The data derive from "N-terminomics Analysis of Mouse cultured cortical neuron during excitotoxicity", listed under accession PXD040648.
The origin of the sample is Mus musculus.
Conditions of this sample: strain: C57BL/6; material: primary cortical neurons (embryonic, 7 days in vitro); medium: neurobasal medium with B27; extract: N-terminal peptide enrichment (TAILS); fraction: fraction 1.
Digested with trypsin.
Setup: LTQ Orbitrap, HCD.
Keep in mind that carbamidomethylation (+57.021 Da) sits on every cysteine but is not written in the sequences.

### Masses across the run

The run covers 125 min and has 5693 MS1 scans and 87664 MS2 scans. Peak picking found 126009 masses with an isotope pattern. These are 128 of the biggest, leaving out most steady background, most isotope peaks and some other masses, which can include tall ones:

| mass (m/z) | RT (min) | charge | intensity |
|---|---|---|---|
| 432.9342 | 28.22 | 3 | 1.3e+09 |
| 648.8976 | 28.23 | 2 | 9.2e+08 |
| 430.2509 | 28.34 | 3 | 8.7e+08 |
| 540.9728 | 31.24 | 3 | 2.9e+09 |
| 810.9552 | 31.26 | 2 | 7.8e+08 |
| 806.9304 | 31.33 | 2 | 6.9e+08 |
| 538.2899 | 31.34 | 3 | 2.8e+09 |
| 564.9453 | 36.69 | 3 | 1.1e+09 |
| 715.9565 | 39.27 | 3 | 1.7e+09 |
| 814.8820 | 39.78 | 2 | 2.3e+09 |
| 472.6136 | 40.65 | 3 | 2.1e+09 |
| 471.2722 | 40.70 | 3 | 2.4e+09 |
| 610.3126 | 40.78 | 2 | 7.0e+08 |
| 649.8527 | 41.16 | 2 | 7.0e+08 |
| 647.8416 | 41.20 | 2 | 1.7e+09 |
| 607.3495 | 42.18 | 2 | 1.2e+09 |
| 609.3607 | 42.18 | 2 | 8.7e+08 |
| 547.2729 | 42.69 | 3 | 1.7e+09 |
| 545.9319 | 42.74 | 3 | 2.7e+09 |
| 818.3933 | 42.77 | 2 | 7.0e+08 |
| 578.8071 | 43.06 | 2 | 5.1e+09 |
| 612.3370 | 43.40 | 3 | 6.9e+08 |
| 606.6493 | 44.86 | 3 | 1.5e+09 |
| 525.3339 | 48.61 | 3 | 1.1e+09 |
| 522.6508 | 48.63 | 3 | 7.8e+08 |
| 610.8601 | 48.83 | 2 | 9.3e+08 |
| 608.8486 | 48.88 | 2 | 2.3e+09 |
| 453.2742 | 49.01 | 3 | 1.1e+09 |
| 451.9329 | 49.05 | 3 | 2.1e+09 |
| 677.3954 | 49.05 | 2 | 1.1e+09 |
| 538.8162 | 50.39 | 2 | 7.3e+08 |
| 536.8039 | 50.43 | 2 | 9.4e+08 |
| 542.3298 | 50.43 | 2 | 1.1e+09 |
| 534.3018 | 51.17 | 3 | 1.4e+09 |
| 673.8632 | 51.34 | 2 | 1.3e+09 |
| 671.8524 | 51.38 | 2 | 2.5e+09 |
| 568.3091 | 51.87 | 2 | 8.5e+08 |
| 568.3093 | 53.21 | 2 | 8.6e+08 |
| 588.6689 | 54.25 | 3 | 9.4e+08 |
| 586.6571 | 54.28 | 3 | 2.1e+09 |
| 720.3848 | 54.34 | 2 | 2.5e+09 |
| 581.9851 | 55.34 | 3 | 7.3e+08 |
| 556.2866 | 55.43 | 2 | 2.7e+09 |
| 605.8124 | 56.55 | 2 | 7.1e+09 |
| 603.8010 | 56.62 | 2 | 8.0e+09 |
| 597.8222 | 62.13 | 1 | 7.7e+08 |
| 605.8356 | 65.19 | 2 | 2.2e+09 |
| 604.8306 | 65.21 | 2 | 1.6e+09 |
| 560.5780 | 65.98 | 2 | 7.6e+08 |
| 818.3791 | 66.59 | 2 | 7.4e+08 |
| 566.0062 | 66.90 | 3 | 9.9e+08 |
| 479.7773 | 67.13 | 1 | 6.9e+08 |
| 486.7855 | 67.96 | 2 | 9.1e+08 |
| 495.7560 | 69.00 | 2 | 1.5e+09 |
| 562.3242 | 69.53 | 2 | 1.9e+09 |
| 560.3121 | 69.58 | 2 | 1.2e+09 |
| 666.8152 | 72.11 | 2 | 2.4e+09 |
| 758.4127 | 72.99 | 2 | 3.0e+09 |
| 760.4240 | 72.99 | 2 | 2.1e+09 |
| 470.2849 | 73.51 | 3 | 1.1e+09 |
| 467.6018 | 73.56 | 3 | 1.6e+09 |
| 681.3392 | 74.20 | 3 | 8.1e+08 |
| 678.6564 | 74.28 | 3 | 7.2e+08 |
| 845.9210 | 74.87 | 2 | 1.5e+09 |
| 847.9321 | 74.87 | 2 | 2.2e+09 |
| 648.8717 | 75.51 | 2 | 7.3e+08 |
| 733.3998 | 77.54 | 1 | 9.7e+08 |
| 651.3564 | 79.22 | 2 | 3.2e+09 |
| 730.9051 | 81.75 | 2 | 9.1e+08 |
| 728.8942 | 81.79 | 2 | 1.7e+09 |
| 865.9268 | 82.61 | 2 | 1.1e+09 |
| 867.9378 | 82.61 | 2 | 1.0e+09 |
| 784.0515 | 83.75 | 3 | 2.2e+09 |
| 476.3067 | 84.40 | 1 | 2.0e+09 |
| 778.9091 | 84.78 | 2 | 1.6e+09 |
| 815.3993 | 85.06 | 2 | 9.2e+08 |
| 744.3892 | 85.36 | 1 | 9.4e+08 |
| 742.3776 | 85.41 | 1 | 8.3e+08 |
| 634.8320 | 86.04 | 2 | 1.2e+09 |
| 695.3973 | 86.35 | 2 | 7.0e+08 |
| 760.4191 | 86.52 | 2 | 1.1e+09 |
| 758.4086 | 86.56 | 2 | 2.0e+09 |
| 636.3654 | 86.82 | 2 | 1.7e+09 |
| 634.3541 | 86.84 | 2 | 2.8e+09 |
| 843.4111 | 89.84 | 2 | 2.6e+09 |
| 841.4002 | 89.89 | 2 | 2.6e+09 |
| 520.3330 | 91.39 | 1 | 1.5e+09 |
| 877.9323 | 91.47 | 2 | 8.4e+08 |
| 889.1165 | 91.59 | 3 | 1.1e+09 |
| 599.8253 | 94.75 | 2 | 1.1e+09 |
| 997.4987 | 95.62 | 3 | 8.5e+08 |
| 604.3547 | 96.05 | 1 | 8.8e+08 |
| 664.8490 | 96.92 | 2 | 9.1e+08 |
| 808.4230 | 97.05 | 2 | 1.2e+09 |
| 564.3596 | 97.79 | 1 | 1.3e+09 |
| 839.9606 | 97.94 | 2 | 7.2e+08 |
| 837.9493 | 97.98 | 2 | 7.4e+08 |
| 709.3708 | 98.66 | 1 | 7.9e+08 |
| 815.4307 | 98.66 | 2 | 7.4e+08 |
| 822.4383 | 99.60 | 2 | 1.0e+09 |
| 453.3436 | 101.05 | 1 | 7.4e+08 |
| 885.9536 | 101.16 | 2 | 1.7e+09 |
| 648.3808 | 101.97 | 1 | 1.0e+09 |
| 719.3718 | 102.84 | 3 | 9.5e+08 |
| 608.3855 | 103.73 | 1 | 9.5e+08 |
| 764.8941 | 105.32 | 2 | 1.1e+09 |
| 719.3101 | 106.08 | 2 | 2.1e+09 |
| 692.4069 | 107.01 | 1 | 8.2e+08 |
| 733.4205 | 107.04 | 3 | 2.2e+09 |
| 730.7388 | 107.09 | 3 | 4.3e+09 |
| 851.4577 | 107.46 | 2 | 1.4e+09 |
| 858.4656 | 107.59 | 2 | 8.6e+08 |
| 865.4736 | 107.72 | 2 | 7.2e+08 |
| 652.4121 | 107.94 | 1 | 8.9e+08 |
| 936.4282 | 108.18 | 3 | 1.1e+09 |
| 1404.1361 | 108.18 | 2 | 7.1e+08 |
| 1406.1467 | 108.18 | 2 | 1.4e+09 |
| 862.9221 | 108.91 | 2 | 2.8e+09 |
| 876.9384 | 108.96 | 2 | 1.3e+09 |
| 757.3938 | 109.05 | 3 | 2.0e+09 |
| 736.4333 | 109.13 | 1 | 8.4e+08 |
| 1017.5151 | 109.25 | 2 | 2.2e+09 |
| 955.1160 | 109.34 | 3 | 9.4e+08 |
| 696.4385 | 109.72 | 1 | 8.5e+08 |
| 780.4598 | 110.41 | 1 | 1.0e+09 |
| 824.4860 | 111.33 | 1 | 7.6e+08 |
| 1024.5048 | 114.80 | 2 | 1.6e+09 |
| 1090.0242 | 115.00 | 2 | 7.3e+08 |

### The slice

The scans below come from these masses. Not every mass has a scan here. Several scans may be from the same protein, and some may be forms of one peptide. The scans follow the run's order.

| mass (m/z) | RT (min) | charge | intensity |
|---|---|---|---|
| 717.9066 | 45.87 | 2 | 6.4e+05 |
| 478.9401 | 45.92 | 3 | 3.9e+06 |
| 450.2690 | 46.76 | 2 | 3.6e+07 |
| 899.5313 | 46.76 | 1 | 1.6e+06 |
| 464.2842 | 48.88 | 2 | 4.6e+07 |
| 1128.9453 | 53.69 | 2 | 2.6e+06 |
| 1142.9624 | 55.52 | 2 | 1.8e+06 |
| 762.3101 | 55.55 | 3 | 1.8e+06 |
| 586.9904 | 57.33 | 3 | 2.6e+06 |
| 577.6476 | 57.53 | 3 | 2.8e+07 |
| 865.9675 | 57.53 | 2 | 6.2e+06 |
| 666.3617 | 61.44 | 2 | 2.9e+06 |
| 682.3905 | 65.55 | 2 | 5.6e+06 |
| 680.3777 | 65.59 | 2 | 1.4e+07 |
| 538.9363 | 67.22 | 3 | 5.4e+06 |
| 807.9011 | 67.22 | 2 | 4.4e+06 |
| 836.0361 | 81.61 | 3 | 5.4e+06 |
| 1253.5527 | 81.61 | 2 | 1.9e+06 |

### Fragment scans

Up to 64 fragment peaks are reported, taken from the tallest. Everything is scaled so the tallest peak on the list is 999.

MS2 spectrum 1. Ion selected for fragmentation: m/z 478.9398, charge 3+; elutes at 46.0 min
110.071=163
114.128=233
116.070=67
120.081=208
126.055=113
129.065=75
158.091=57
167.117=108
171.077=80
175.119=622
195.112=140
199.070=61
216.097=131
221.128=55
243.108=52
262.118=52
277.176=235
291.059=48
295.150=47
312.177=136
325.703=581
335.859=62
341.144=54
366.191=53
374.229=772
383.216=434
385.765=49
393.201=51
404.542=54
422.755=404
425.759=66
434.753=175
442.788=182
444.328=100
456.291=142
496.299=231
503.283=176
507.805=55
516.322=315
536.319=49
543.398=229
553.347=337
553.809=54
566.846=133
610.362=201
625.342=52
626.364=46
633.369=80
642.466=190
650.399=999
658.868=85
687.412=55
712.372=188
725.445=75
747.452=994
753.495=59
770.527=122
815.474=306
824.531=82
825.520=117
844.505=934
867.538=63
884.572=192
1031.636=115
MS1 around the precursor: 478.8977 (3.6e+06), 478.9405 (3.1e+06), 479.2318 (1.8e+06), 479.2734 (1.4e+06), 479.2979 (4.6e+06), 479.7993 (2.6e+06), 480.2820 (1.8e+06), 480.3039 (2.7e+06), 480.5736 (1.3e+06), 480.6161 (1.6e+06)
Top candidate: TNSTFNQVVLK[Dimethyl]R (confidence 0.85)
Source protein: Large ribosomal subunit protein eL18 (Rpl18, P35980)
Peak assignments: 120.081 (immonium F); 158.091 (y1-NH3); 175.119 (y1); 199.070 (b2-NH3); 216.097 (b2); 385.765 (y6++); 442.788 (y7++); 444.328 (y3); 507.805 (y8-NH3++); 516.322 (y8++); 543.398 (y4); 566.846 (y9++); 610.362 (y10++); 642.466 (y5); 658.868 (y11-NH3++); 753.495 (y6-NH3); 770.527 (y6); 867.538 (y7-NH3); 884.572 (y7); 1031.636 (y8)

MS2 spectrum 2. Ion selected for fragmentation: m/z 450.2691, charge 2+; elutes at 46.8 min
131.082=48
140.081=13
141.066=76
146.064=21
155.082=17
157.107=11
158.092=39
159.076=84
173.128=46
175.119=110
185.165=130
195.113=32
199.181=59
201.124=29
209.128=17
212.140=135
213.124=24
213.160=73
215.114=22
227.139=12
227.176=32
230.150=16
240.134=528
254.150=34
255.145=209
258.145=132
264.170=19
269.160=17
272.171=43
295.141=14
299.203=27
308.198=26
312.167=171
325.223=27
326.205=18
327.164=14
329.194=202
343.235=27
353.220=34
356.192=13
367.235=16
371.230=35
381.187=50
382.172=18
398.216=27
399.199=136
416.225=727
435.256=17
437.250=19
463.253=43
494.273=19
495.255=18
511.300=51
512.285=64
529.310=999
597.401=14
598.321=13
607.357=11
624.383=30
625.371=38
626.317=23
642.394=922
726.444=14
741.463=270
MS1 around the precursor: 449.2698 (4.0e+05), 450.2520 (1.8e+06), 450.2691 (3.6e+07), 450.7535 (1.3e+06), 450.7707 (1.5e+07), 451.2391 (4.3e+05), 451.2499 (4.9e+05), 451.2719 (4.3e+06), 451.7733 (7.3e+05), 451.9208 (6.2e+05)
Top candidate: GTVLLSGPR (confidence 0.99)
Source protein: Large ribosomal subunit protein eL18 (Rpl18, P35980)
Peak assignments: 131.082 (a2); 141.066 (b2-H2O); 155.082 (internal-GP); 157.107 (y1-H2O); 158.092 (y1-NH3); 159.076 (b2); 173.128 (internal-TV-CO); 175.119 (y1); 185.165 (internal-VL-CO); 199.181 (internal-LL-CO); 201.124 (internal-TV); 213.160 (internal-VL); 227.176 (internal-LL); 230.150 (a3); 240.134 (b3-H2O); 255.145 (y2-NH3); 258.145 (b3); 272.171 (y2); 312.167 (y3-NH3); 329.194 (y3); 343.235 (a4); 353.220 (b4-H2O); 371.230 (b4); 398.216 (y4-H2O); 399.199 (y4-NH3); 416.225 (y4); 511.300 (y5-H2O); 512.285 (y5-NH3); 529.310 (y5); 624.383 (y6-H2O); 625.371 (y6-NH3); 642.394 (y6); 741.463 (y7)

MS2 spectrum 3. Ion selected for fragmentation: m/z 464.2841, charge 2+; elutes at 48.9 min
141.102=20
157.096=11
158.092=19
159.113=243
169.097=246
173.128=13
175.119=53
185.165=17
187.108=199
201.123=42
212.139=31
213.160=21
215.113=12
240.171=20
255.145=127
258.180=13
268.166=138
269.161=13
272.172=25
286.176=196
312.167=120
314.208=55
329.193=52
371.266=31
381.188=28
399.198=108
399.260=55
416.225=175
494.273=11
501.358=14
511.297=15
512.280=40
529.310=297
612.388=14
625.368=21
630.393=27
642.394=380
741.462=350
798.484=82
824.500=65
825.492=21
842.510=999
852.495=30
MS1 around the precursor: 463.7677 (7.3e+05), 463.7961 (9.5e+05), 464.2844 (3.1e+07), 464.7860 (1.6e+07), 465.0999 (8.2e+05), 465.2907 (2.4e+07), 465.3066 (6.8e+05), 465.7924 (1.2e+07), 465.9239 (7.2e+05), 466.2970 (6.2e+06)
Compared with scan 2, the neutral mass is about 28.03 Da heavier. Recurring here: scan 2's y1, y2, y3, y4, y5, y6 and y7. Moved by the same mass: that scan's b2 to 187.108, b3 to 286.176, b4 to 399.260.
Top candidate: [Dimethyl]-GTVLLSGPR (confidence 0.90)
Source protein: Large ribosomal subunit protein eL18 (Rpl18, P35980)
Peak assignments: 158.092 (y1-NH3); 159.113 (a2); 169.097 (b2-H2O); 173.128 (internal-TV-CO); 175.119 (y1); 185.165 (internal-VL-CO); 187.108 (b2); 201.123 (internal-TV); 213.160 (internal-VL); 255.145 (y2-NH3); 258.180 (a3); 268.166 (b3-H2O); 272.172 (y2); 286.176 (b3); 312.167 (y3-NH3); 314.208 (internal-TVL); 329.193 (y3); 371.266 (a4); 399.198 (y4-NH3); 399.260 (b4); 416.225 (y4); 511.297 (y5-H2O); 512.280 (y5-NH3); 529.310 (y5); 625.368 (y6-NH3); 642.394 (y6); 741.462 (y7); 824.500 (y8-H2O); 842.510 (y8)

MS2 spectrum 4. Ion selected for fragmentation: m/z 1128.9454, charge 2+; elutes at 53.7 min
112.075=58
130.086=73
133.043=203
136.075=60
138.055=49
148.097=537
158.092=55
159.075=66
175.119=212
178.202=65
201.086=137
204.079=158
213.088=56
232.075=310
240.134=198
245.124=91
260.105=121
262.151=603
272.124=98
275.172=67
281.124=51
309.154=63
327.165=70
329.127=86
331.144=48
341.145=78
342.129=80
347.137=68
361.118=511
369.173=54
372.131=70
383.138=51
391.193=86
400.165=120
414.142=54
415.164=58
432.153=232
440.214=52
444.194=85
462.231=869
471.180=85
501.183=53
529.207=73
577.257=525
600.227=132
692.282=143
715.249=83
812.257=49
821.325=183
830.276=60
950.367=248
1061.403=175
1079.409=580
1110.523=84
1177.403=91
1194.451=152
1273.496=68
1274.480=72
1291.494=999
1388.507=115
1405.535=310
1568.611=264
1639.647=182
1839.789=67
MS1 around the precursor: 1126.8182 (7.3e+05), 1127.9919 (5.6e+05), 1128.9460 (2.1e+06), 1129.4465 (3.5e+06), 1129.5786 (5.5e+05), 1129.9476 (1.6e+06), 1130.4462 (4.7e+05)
Top candidate: ASVCAEAYNPDEEEDDAESR (confidence 0.99)
Source protein: cAMP-dependent protein kinase type II-beta regulatory subunit (Prkar2b, P31324)
Peak assignments: 133.043 (immonium C(cam)); 136.075 (immonium Y); 158.092 (y1-NH3); 159.075 (b2); 175.119 (y1); 201.086 (internal-AE); 204.079 (internal-CA-CO); 213.088 (internal-PD); 232.075 (internal-CA); 240.134 (b3-H2O); 245.124 (y2-NH3); 260.105 (internal-VC); 262.151 (y2); 272.124 (internal-AEA); 329.127 (internal-SVC-H2O); 331.144 (internal-VCA); 342.129 (internal-PDE); 347.137 (internal-SVC); 361.118 (internal-CAE); 391.193 (y3); 400.165 (b4-H2O); 432.153 (internal-CAEA); 462.231 (y4); 577.257 (y5); 692.282 (y6); 821.325 (y7); 950.367 (y8); 1061.403 (y9-H2O); 1079.409 (y9); 1177.403 (y10-NH3); 1291.494 (y11); 1388.507 (y12-NH3); 1405.535 (y12); 1568.611 (y13); 1639.647 (y14)

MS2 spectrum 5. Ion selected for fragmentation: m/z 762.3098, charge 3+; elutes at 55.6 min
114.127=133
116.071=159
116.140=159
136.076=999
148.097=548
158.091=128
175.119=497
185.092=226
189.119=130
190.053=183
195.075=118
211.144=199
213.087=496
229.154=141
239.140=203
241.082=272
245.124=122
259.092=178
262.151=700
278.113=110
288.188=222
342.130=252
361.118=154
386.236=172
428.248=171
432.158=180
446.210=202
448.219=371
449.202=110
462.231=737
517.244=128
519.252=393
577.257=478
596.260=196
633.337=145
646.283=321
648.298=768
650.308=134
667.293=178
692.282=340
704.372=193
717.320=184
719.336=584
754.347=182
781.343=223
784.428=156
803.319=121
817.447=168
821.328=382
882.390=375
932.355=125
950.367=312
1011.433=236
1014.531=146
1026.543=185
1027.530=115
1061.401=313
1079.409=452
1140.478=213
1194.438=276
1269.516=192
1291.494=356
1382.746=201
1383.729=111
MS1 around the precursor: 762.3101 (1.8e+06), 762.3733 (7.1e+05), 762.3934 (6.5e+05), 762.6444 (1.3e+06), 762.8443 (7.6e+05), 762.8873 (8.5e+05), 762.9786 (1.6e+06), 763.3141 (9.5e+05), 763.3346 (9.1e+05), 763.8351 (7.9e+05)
Relative to scan 4, the neutral mass is about 28.03 Da heavier. Recurring here: that scan's y2, y4, y5, y6, y7, y8, y9 and y11.
Top candidate: [Dimethyl]-ASVCAEAYNPDEEEDDAESR (confidence 0.90)
Source protein: cAMP-dependent protein kinase type II-beta regulatory subunit (Prkar2b, P31324)
Peak assignments: 136.076 (immonium Y); 158.091 (y1-NH3); 175.119 (y1); 185.092 (internal-PD-CO); 213.087 (internal-PD); 241.082 (internal-EE-H2O); 245.124 (y2-NH3); 259.092 (internal-EE); 262.151 (y2); 278.113 (internal-YN); 342.130 (internal-PDE); 361.118 (internal-CAE); 432.158 (internal-CAEA); 446.210 (b4); 462.231 (y4); 517.244 (b5); 577.257 (y5); 646.283 (b6); 692.282 (y6); 717.320 (b7); 803.319 (y7-H2O); 821.328 (y7); 932.355 (y8-H2O); 950.367 (y8); 1061.401 (y9-H2O); 1079.409 (y9); 1194.438 (y10); 1291.494 (y11)

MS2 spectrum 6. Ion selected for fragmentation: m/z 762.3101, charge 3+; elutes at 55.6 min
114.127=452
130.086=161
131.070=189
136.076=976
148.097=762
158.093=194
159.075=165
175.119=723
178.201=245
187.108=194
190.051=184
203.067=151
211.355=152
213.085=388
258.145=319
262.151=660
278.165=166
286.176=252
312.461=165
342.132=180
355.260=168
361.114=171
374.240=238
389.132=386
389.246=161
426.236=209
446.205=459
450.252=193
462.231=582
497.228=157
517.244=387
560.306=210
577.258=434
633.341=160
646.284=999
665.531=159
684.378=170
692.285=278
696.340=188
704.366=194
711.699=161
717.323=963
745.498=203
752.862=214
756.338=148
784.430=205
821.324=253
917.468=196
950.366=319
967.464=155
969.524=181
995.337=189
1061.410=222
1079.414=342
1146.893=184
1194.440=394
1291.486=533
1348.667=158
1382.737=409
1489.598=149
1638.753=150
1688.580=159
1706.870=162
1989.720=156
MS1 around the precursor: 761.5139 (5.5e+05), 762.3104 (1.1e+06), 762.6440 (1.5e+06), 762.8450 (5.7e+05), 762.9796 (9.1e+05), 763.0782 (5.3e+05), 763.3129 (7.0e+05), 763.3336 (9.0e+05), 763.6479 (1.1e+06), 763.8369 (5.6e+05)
Same precursor as scan 5 and at about the same time. Shared peaks include that scan's y4, y5, y6, y7, y8, y9, y10 and y11.
Top candidate: [Dimethyl]-ASVCAEAYNPDEEEDDAESR (confidence 0.90)
Source protein: cAMP-dependent protein kinase type II-beta regulatory subunit (Prkar2b, P31324)
Peak assignments: 136.076 (immonium Y); 158.093 (y1-NH3); 175.119 (y1); 187.108 (b2); 213.085 (internal-PD); 262.151 (y2); 286.176 (b3); 342.132 (internal-PDE); 446.205 (b4); 462.231 (y4); 517.244 (b5); 577.258 (y5); 646.284 (b6); 692.285 (y6); 717.323 (b7); 821.324 (y7); 950.366 (y8); 1061.410 (y9-H2O); 1079.414 (y9); 1194.440 (y10); 1291.486 (y11)

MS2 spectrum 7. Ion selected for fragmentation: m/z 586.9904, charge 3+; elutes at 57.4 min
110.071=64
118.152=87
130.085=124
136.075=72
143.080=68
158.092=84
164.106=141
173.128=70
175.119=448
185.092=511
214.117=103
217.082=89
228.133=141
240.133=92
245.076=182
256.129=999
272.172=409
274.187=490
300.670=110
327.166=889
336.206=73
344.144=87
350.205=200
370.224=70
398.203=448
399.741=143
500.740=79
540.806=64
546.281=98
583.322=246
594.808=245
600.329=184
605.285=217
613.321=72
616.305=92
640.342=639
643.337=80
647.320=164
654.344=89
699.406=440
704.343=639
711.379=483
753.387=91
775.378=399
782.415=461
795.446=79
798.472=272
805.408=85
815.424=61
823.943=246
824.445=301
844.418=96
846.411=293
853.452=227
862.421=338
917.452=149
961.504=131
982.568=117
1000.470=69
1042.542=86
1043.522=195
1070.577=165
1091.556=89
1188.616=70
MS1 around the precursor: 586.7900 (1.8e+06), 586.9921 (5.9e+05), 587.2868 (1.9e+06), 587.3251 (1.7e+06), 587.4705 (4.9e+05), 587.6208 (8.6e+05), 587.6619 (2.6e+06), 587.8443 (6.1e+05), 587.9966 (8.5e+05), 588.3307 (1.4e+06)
Top candidate: [Dimethyl]-ENK[Dimethyl]TAVVVGTVTDDVR (confidence 0.90)
Source protein: Large ribosomal subunit protein eL18 (Rpl18, P35980)
Peak assignments: 130.085 (a1); 158.092 (y1-NH3); 175.119 (y1); 274.187 (y2); 300.670 (b5++); 350.205 (b6++); 399.741 (b7++); 600.329 (b5); 605.285 (y5); 699.406 (b6); 798.472 (b7); 805.408 (y7); 844.418 (y8-H2O); 862.421 (y8); 961.504 (y9); 1042.542 (y10-H2O); 1043.522 (y10-NH3)

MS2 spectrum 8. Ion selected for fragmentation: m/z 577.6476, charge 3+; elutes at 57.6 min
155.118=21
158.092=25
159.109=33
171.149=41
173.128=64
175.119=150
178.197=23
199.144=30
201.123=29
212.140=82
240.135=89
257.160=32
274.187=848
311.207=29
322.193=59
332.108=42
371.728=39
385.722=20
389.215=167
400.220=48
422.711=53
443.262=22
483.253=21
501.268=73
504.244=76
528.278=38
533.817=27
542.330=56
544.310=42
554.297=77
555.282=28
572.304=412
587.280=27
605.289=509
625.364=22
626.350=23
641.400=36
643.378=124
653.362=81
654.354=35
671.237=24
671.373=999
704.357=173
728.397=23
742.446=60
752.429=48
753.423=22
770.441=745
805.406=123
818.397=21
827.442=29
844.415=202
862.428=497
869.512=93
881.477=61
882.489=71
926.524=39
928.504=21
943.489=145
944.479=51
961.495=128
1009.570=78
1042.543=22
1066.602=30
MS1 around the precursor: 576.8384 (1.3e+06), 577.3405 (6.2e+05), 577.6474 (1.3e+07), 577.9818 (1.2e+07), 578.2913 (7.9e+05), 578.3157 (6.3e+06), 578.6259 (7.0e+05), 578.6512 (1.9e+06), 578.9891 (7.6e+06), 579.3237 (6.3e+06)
Against scan 7, the neutral mass is about 28.03 Da lighter. Shared peaks include scan 7's y1, y2, y5, y7, y8 and y9. Moved by the same mass, divided by the ion's charge: that scan's b5 to 572.304, b6 to 671.373, b7 to 770.441, b7++ to 385.722.
Top candidate: ENK[Dimethyl]TAVVVGTVTDDVR (confidence 0.85)
Source protein: Large ribosomal subunit protein eL18 (Rpl18, P35980)
Peak assignments: 158.092 (y1-NH3); 171.149 (internal-VV-CO); 173.128 (internal-TV-CO); 175.119 (y1); 199.144 (internal-VV); 201.123 (internal-TV); 257.160 (y2-NH3); 274.187 (y2); 332.108 (internal-TDD); 385.722 (b7++); 389.215 (y3); 400.220 (b3); 422.711 (y8-H2O++); 443.262 (internal-NK[Dimethyl]TA); 483.253 (b4-H2O); 501.268 (b4); 504.244 (y4); 544.310 (a5); 554.297 (b5-H2O); 555.282 (b5-NH3); 572.304 (b5); 587.280 (y5-H2O); 605.289 (y5); 643.378 (a6); 653.362 (b6-H2O); 671.373 (b6); 704.357 (y6); 742.446 (a7); 752.429 (b7-H2O); 770.441 (b7); 805.406 (y7); 844.415 (y8-H2O); 862.428 (y8); 869.512 (b8); 926.524 (b9); 943.489 (y9-H2O); 961.495 (y9); 1009.570 (b10-H2O); 1042.543 (y10-H2O)

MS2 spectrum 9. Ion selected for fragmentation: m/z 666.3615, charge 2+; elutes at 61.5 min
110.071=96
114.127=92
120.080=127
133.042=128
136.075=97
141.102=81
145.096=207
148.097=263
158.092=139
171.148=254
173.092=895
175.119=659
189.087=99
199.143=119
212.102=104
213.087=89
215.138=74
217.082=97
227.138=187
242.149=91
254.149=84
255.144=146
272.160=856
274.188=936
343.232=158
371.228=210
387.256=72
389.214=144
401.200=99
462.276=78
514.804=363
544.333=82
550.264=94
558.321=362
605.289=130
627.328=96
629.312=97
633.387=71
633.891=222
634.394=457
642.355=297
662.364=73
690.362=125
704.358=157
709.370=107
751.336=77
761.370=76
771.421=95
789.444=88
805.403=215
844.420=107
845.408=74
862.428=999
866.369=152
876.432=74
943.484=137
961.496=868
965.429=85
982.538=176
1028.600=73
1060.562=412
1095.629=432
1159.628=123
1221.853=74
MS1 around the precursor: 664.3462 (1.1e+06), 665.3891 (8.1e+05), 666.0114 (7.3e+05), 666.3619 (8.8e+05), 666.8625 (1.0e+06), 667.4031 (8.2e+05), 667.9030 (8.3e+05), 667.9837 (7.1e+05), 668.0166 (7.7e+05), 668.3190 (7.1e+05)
Compared with scan 8, the neutral mass is about 399.21 Da lighter. The peaks in common include scan 8's y1, y2, y3, y5, y6, y7, y8 and y9. Moved by the same mass: scan 8's b5 to 173.092 (b2 here), b6 to 272.160 (b3 here), b7 to 371.228 (b4 here).
Top candidate: TAVVVGTVTDDVR (confidence 0.99)
Source protein: Large ribosomal subunit protein eL18 (Rpl18, P35980)
Peak assignments: 145.096 (a2); 158.092 (y1-NH3); 171.148 (internal-VV-CO); 173.092 (b2); 175.119 (y1); 189.087 (internal-TD-CO); 199.143 (internal-VV); 217.082 (internal-TD); 254.149 (b3-H2O); 272.160 (b3); 274.188 (y2); 343.232 (a4); 371.228 (b4); 389.214 (y3); 605.289 (y5); 704.358 (y6); 805.403 (y7); 844.420 (y8-H2O); 845.408 (y8-NH3); 862.428 (y8); 943.484 (y9-H2O); 961.496 (y9); 1060.562 (y10); 1159.628 (y11)

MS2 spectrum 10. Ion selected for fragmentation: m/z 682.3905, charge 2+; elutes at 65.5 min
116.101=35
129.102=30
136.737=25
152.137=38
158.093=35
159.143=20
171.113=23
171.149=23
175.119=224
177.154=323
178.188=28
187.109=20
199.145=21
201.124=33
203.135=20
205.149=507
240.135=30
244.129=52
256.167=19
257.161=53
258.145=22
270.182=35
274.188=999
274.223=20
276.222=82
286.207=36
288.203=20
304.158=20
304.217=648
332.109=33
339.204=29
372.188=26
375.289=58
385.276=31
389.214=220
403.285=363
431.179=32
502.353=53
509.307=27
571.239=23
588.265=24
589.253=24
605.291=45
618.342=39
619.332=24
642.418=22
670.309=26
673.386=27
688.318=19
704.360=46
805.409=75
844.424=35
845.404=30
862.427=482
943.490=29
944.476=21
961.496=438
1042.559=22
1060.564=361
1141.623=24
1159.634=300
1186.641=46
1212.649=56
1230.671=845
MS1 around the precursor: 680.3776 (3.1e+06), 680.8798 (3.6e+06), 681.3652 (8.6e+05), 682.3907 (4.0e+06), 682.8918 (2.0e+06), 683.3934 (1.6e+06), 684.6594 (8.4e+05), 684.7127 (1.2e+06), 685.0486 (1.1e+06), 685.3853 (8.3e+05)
Relative to scan 9, this peptide measures about 32.06 Da heavier. Shared peaks include that scan's y3, y5, y6, y7, y8, y9, y10 and y11. Shifted by that mass: scan 9's b2 to 205.149, b3 to 304.217, b4 to 403.285.
Top candidate: [Dimethyl:2H(4)]-TAVVVGTVTDDVR (confidence 0.90)
Source protein: Large ribosomal subunit protein eL18 (Rpl18, P35980)
Peak assignments: 158.093 (y1-NH3); 171.113 (internal-AV); 171.149 (internal-VV-CO); 175.119 (y1); 177.154 (a2); 199.145 (internal-VV); 201.124 (internal-TV); 205.149 (b2); 240.135 (internal-VGT-H2O); 256.167 (internal-VVG); 257.161 (y2-NH3); 258.145 (internal-VGT); 270.182 (internal-AVV); 274.188 (y2); 276.222 (a3); 286.207 (b3-H2O); 304.217 (b3); 332.109 (internal-TDD); 372.188 (y3-NH3); 375.289 (a4); 385.276 (b4-H2O); 389.214 (y3); 403.285 (b4); 431.179 (internal-VTDD); 502.353 (b5); 588.265 (y5-NH3); 605.291 (y5); 642.418 (b7-H2O); 673.386 (prec-H2O++); 704.360 (y6); 805.409 (y7); 844.424 (y8-H2O); 845.404 (y8-NH3); 862.427 (y8); 943.490 (y9-H2O); 944.476 (y9-NH3); 961.496 (y9); 1042.559 (y10-H2O); 1060.564 (y10); 1141.623 (y11-H2O); 1159.634 (y11); 1212.649 (y12-H2O); 1230.671 (y12)

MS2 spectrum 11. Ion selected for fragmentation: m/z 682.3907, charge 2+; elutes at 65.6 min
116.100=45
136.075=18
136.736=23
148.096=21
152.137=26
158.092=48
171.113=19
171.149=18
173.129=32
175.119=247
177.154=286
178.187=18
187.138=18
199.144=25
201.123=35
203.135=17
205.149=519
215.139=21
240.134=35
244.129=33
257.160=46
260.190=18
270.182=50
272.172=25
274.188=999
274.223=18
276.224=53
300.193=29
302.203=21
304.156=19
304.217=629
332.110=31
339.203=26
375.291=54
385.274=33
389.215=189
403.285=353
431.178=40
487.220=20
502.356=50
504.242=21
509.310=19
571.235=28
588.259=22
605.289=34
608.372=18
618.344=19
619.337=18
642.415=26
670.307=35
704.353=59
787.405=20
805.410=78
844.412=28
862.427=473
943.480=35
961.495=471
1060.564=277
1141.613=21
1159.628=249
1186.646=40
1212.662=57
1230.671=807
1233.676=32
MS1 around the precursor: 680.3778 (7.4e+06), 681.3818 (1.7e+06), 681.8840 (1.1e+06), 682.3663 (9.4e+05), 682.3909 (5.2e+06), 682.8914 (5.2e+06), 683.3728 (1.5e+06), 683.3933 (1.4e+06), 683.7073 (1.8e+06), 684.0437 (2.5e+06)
The same precursor as scan 10 and at about the same time. Recurring here: scan 10's y5, y6, y7, y8, y9, y10, y11 and y12.
Top candidate: [Dimethyl:2H(4)]-TAVVVGTVTDDVR (confidence 0.90)
Source protein: Large ribosomal subunit protein eL18 (Rpl18, P35980)
Peak assignments: 158.092 (y1-NH3); 171.113 (internal-AV); 171.149 (internal-VV-CO); 173.129 (internal-TV-CO); 175.119 (y1); 177.154 (a2); 187.138 (b2-H2O); 199.144 (internal-VV); 201.123 (internal-TV); 205.149 (b2); 257.160 (y2-NH3); 270.182 (internal-AVV); 274.188 (y2); 276.224 (a3); 304.217 (b3); 332.110 (internal-TDD); 375.291 (a4); 385.274 (b4-H2O); 389.215 (y3); 403.285 (b4); 431.178 (internal-VTDD); 487.220 (y4-NH3); 502.356 (b5); 504.242 (y4); 588.259 (y5-NH3); 605.289 (y5); 642.415 (b7-H2O); 704.353 (y6); 805.410 (y7); 844.412 (y8-H2O); 862.427 (y8); 943.480 (y9-H2O); 961.495 (y9); 1060.564 (y10); 1141.613 (y11-H2O); 1159.628 (y11); 1212.662 (y12-H2O); 1230.671 (y12)

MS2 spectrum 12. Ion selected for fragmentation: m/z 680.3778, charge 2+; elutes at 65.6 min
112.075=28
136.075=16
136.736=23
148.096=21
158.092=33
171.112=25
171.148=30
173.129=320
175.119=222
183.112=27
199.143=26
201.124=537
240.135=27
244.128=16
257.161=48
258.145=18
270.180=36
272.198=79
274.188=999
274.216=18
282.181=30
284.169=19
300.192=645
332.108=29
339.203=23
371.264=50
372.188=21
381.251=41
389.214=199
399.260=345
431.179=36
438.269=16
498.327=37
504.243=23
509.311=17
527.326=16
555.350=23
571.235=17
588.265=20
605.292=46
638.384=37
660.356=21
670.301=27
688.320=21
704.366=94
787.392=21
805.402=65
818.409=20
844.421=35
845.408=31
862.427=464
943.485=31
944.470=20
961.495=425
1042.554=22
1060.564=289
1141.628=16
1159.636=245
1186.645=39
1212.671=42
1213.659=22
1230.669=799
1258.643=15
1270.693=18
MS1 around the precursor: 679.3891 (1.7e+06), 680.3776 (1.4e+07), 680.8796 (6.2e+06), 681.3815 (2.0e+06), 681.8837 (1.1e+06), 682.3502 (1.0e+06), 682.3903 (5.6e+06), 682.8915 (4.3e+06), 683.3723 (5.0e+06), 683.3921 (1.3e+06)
Against scan 9, the neutral mass is about 28.03 Da heavier. Shared peaks include scan 9's y2, y3, y5, y7, y8, y9, y10 and y11. Moved by the same mass: scan 9's b2 to 201.124, b3 to 300.192, b4 to 399.260.
Top candidate: [Dimethyl]-TAVVVGTVTDDVR (confidence 0.90)
Source protein: Large ribosomal subunit protein eL18 (Rpl18, P35980)
Peak assignments: 158.092 (y1-NH3); 171.112 (internal-AV); 171.148 (internal-VV-CO); 173.129 (a2); 175.119 (y1); 183.112 (b2-H2O); 199.143 (internal-VV); 201.124 (b2); 240.135 (internal-VGT-H2O); 257.161 (y2-NH3); 258.145 (internal-VGT); 270.180 (internal-AVV); 272.198 (a3); 274.188 (y2); 282.181 (b3-H2O); 300.192 (b3); 332.108 (internal-TDD); 371.264 (a4); 372.188 (y3-NH3); 381.251 (b4-H2O); 389.214 (y3); 399.260 (b4); 431.179 (internal-VTDD); 498.327 (b5); 504.243 (y4); 555.350 (b6); 588.265 (y5-NH3); 605.292 (y5); 638.384 (b7-H2O); 787.392 (y7-H2O); 805.402 (y7); 844.421 (y8-H2O); 845.408 (y8-NH3); 862.427 (y8); 943.485 (y9-H2O); 944.470 (y9-NH3); 961.495 (y9); 1042.554 (y10-H2O); 1060.564 (y10); 1141.628 (y11-H2O); 1159.636 (y11); 1230.669 (y12)

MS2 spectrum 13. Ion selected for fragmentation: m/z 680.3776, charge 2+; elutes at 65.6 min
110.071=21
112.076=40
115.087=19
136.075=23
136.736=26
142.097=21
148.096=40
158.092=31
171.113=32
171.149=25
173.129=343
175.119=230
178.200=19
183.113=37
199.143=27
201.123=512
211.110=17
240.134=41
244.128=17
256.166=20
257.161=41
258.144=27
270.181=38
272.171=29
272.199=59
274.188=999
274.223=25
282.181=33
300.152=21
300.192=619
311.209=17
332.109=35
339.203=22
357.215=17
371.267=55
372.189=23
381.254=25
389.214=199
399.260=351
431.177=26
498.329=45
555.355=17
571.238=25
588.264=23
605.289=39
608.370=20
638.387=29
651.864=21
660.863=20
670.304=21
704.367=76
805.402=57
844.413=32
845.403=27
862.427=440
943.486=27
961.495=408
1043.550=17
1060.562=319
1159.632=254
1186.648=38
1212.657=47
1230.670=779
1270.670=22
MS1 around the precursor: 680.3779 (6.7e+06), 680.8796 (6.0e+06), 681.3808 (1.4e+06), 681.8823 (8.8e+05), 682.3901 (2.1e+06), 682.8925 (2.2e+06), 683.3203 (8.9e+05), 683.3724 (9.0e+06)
Same precursor as scan 12 and at about the same time. Recurring here: that scan's y3, y5, y7, y8, y9, y10, y11 and y12.
Top candidate: [Dimethyl]-TAVVVGTVTDDVR (confidence 0.90)
Source protein: Large ribosomal subunit protein eL18 (Rpl18, P35980)
Peak assignments: 158.092 (y1-NH3); 171.113 (internal-AV); 171.149 (internal-VV-CO); 173.129 (a2); 175.119 (y1); 183.113 (b2-H2O); 199.143 (internal-VV); 201.123 (b2); 240.134 (internal-VGT-H2O); 256.166 (internal-VVG); 257.161 (y2-NH3); 258.144 (internal-VGT); 270.181 (internal-AVV); 272.199 (a3); 274.188 (y2); 282.181 (b3-H2O); 300.192 (b3); 332.109 (internal-TDD); 357.215 (internal-VVGT); 371.267 (a4); 372.189 (y3-NH3); 381.254 (b4-H2O); 389.214 (y3); 399.260 (b4); 431.177 (internal-VTDD); 498.329 (b5); 555.355 (b6); 588.264 (y5-NH3); 605.289 (y5); 638.387 (b7-H2O); 805.402 (y7); 844.413 (y8-H2O); 845.403 (y8-NH3); 862.427 (y8); 943.486 (y9-H2O); 961.495 (y9); 1060.562 (y10); 1159.632 (y11); 1212.657 (y12-H2O); 1230.670 (y12)

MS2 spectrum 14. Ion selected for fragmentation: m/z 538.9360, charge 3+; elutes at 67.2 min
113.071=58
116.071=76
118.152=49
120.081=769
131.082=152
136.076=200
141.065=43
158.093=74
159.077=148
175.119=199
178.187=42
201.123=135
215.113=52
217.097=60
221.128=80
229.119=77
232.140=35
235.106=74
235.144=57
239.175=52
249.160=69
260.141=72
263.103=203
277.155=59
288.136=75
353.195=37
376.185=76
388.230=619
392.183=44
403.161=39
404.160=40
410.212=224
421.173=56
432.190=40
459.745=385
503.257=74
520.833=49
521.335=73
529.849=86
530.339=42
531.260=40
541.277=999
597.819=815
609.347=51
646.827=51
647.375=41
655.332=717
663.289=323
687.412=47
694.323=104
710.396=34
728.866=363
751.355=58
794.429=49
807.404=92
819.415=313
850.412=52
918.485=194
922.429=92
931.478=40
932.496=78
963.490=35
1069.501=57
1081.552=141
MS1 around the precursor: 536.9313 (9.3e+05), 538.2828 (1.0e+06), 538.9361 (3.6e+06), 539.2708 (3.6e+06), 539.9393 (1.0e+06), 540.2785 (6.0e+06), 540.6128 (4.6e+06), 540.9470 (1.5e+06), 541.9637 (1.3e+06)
Top candidate: GTFDIYVK[Dimethyl]CDGVGR (confidence 0.90)
Source protein: cAMP-dependent protein kinase type II-beta regulatory subunit (Prkar2b, P31324)
Peak assignments: 120.081 (immonium F); 131.082 (a2); 136.076 (immonium Y); 141.065 (b2-H2O); 158.093 (y1-NH3); 159.077 (b2); 175.119 (y1); 201.123 (internal-DI-CO); 215.113 (y2-NH3); 229.119 (internal-DI); 232.140 (y2); 235.106 (internal-FD-CO); 249.160 (internal-IY-CO); 263.103 (internal-FD); 277.155 (internal-IY); 288.136 (b3-H2O); 376.185 (internal-FDI); 388.230 (y4); 392.183 (internal-DIY); 403.161 (b4-H2O); 410.212 (y7++); 421.173 (b4); 432.190 (internal-K[Dimethyl]CD); 459.745 (y8++); 503.257 (y5); 531.260 (internal-VK[Dimethyl]CD); 541.277 (y9++); 597.819 (y10++); 655.332 (y11++); 663.289 (y6); 728.866 (y12++); 819.415 (y7); 918.485 (y8); 1081.552 (y9)

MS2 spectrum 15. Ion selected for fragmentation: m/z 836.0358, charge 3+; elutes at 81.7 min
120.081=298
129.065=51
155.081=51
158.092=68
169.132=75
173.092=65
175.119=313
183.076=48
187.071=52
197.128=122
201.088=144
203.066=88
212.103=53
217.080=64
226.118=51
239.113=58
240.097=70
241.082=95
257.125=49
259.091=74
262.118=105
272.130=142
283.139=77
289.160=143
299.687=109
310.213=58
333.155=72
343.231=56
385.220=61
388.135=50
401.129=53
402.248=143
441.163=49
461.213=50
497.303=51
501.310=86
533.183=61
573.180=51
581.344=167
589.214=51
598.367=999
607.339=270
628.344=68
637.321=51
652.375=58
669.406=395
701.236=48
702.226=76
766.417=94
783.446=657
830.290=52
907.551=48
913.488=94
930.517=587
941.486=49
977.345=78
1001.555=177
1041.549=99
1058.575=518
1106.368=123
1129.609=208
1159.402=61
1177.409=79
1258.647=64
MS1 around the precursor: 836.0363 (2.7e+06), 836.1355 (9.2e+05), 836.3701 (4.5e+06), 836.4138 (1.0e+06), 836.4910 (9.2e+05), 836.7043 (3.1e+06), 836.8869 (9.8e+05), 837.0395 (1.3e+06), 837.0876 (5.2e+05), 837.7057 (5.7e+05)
Top candidate: SDSENGEEEEAAEAGAFNAPVINR (confidence 0.99)
Source protein: cAMP-dependent protein kinase type II-beta regulatory subunit (Prkar2b, P31324)
Peak assignments: 120.081 (immonium F); 129.065 (internal-AG); 158.092 (y1-NH3); 169.132 (internal-PV-CO); 173.092 (internal-EA-CO); 175.119 (y1); 183.076 (internal-EA-H2O); 187.071 (internal-GE); 197.128 (internal-PV); 201.088 (internal-EA); 203.066 (b2); 217.080 (internal-SE); 241.082 (internal-EE-H2O); 259.091 (internal-EE); 262.118 (internal-FN); 283.139 (internal-NAP); 289.160 (y2); 299.687 (y5++); 310.213 (internal-PVI); 333.155 (internal-AFN); 385.220 (y3-NH3); 388.135 (internal-EEE); 401.129 (b4-H2O); 402.248 (y3); 501.310 (y4); 533.183 (b5); 573.180 (b6-NH3); 581.344 (y5-NH3); 598.367 (y5); 652.375 (y6-NH3); 669.406 (y6); 701.236 (b7-H2O); 702.226 (b7-NH3); 766.417 (y7-NH3); 783.446 (y7); 830.290 (b8-H2O); 913.488 (y8-NH3); 930.517 (y8); 977.345 (b9); 1001.555 (y9); 1041.549 (y10-NH3); 1058.575 (y10); 1106.368 (b10); 1129.609 (y11); 1159.402 (b11-H2O); 1177.409 (b11); 1258.647 (y12)

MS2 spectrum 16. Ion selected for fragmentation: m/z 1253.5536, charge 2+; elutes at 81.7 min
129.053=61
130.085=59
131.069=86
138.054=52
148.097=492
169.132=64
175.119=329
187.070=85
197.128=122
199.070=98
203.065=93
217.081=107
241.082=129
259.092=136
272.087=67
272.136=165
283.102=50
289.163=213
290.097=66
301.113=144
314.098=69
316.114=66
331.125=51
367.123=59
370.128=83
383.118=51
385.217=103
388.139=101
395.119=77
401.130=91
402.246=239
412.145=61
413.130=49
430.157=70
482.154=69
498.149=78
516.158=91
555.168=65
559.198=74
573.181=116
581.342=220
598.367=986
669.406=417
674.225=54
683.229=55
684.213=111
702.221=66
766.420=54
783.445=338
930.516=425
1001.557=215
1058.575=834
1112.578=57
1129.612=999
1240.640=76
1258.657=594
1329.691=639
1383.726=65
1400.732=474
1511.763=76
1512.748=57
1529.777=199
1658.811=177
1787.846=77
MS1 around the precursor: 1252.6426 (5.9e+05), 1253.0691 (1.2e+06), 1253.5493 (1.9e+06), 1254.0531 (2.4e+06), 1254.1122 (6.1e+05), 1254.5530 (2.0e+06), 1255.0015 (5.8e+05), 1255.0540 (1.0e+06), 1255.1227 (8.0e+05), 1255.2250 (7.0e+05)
Same neutral mass as scan 15, at another charge and at about the same time. Shared peaks include scan 15's y5, y6, y7, y8, y9, y10, y11 and y12.
Top candidate: SDSENGEEEEAAEAGAFNAPVINR (confidence 0.99)
Source protein: cAMP-dependent protein kinase type II-beta regulatory subunit (Prkar2b, P31324)
Peak assignments: 169.132 (internal-PV-CO); 175.119 (y1); 187.070 (internal-GE); 197.128 (internal-PV); 199.070 (internal-SE-H2O); 203.065 (b2); 217.081 (internal-SE); 241.082 (internal-EE-H2O); 259.092 (internal-EE); 272.087 (b3-H2O); 272.136 (y2-NH3); 283.102 (internal-ENG-H2O); 289.163 (y2); 290.097 (b3); 301.113 (internal-ENG); 316.114 (internal-GEE); 331.125 (internal-SEN); 385.217 (y3-NH3); 401.130 (b4-H2O); 402.246 (y3); 430.157 (internal-ENGE); 516.158 (b5-NH3); 573.181 (b6-NH3); 581.342 (y5-NH3); 598.367 (y5); 669.406 (y6); 702.221 (b7-NH3); 766.420 (y7-NH3); 783.445 (y7); 930.516 (y8); 1001.557 (y9); 1058.575 (y10); 1112.578 (y11-NH3); 1129.612 (y11); 1240.640 (y12-H2O); 1258.657 (y12); 1329.691 (y13); 1400.732 (y14); 1511.763 (y15-H2O); 1512.748 (y15-NH3); 1529.777 (y15); 1658.811 (y16); 1787.846 (y17)

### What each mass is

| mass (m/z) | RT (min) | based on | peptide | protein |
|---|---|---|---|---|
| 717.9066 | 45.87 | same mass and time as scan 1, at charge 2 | TNSTFNQVVLK[Dimethyl]R | Rpl18 |
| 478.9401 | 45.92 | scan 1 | TNSTFNQVVLK[Dimethyl]R | Rpl18 |
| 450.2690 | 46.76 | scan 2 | GTVLLSGPR | Rpl18 |
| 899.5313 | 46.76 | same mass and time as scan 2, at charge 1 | GTVLLSGPR | Rpl18 |
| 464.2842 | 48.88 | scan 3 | [Dimethyl]-GTVLLSGPR | Rpl18 |
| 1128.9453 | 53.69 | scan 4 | ASVCAEAYNPDEEEDDAESR | Prkar2b |
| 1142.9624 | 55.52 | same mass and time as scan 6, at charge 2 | [Dimethyl]-ASVCAEAYNPDEEEDDAESR | Prkar2b |
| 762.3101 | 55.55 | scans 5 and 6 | [Dimethyl]-ASVCAEAYNPDEEEDDAESR | Prkar2b |
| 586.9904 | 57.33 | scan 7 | [Dimethyl]-ENK[Dimethyl]TAVVVGTVTDDVR | Rpl18 |
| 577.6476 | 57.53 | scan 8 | ENK[Dimethyl]TAVVVGTVTDDVR | Rpl18 |
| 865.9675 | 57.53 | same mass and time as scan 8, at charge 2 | ENK[Dimethyl]TAVVVGTVTDDVR | Rpl18 |
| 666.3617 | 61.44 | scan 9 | TAVVVGTVTDDVR | Rpl18 |
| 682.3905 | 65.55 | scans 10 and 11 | [Dimethyl:2H(4)]-TAVVVGTVTDDVR | Rpl18 |
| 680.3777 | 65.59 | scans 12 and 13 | [Dimethyl]-TAVVVGTVTDDVR | Rpl18 |
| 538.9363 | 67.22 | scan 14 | GTFDIYVK[Dimethyl]CDGVGR | Prkar2b |
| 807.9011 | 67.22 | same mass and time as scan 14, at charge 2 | GTFDIYVK[Dimethyl]CDGVGR | Prkar2b |
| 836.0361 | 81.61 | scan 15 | SDSENGEEEEAAEAGAFNAPVINR | Prkar2b |
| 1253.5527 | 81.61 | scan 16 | SDSENGEEEEAAEAGAFNAPVINR | Prkar2b |

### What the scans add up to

- Scans 1, 2, 3, 7, 8, 9, 10, 11, 12 and 13: 4 peptides of Large ribosomal subunit protein eL18 (Rpl18, P35980). These scans cover residues 39-50, 76-91 and 135-143 of its 188 residues.
- Scans 4, 5, 6, 14, 15 and 16: 3 peptides of cAMP-dependent protein kinase type II-beta regulatory subunit (Prkar2b, P31324). These scans cover residues 83-106, 111-130 and 195-208 of its 416 residues.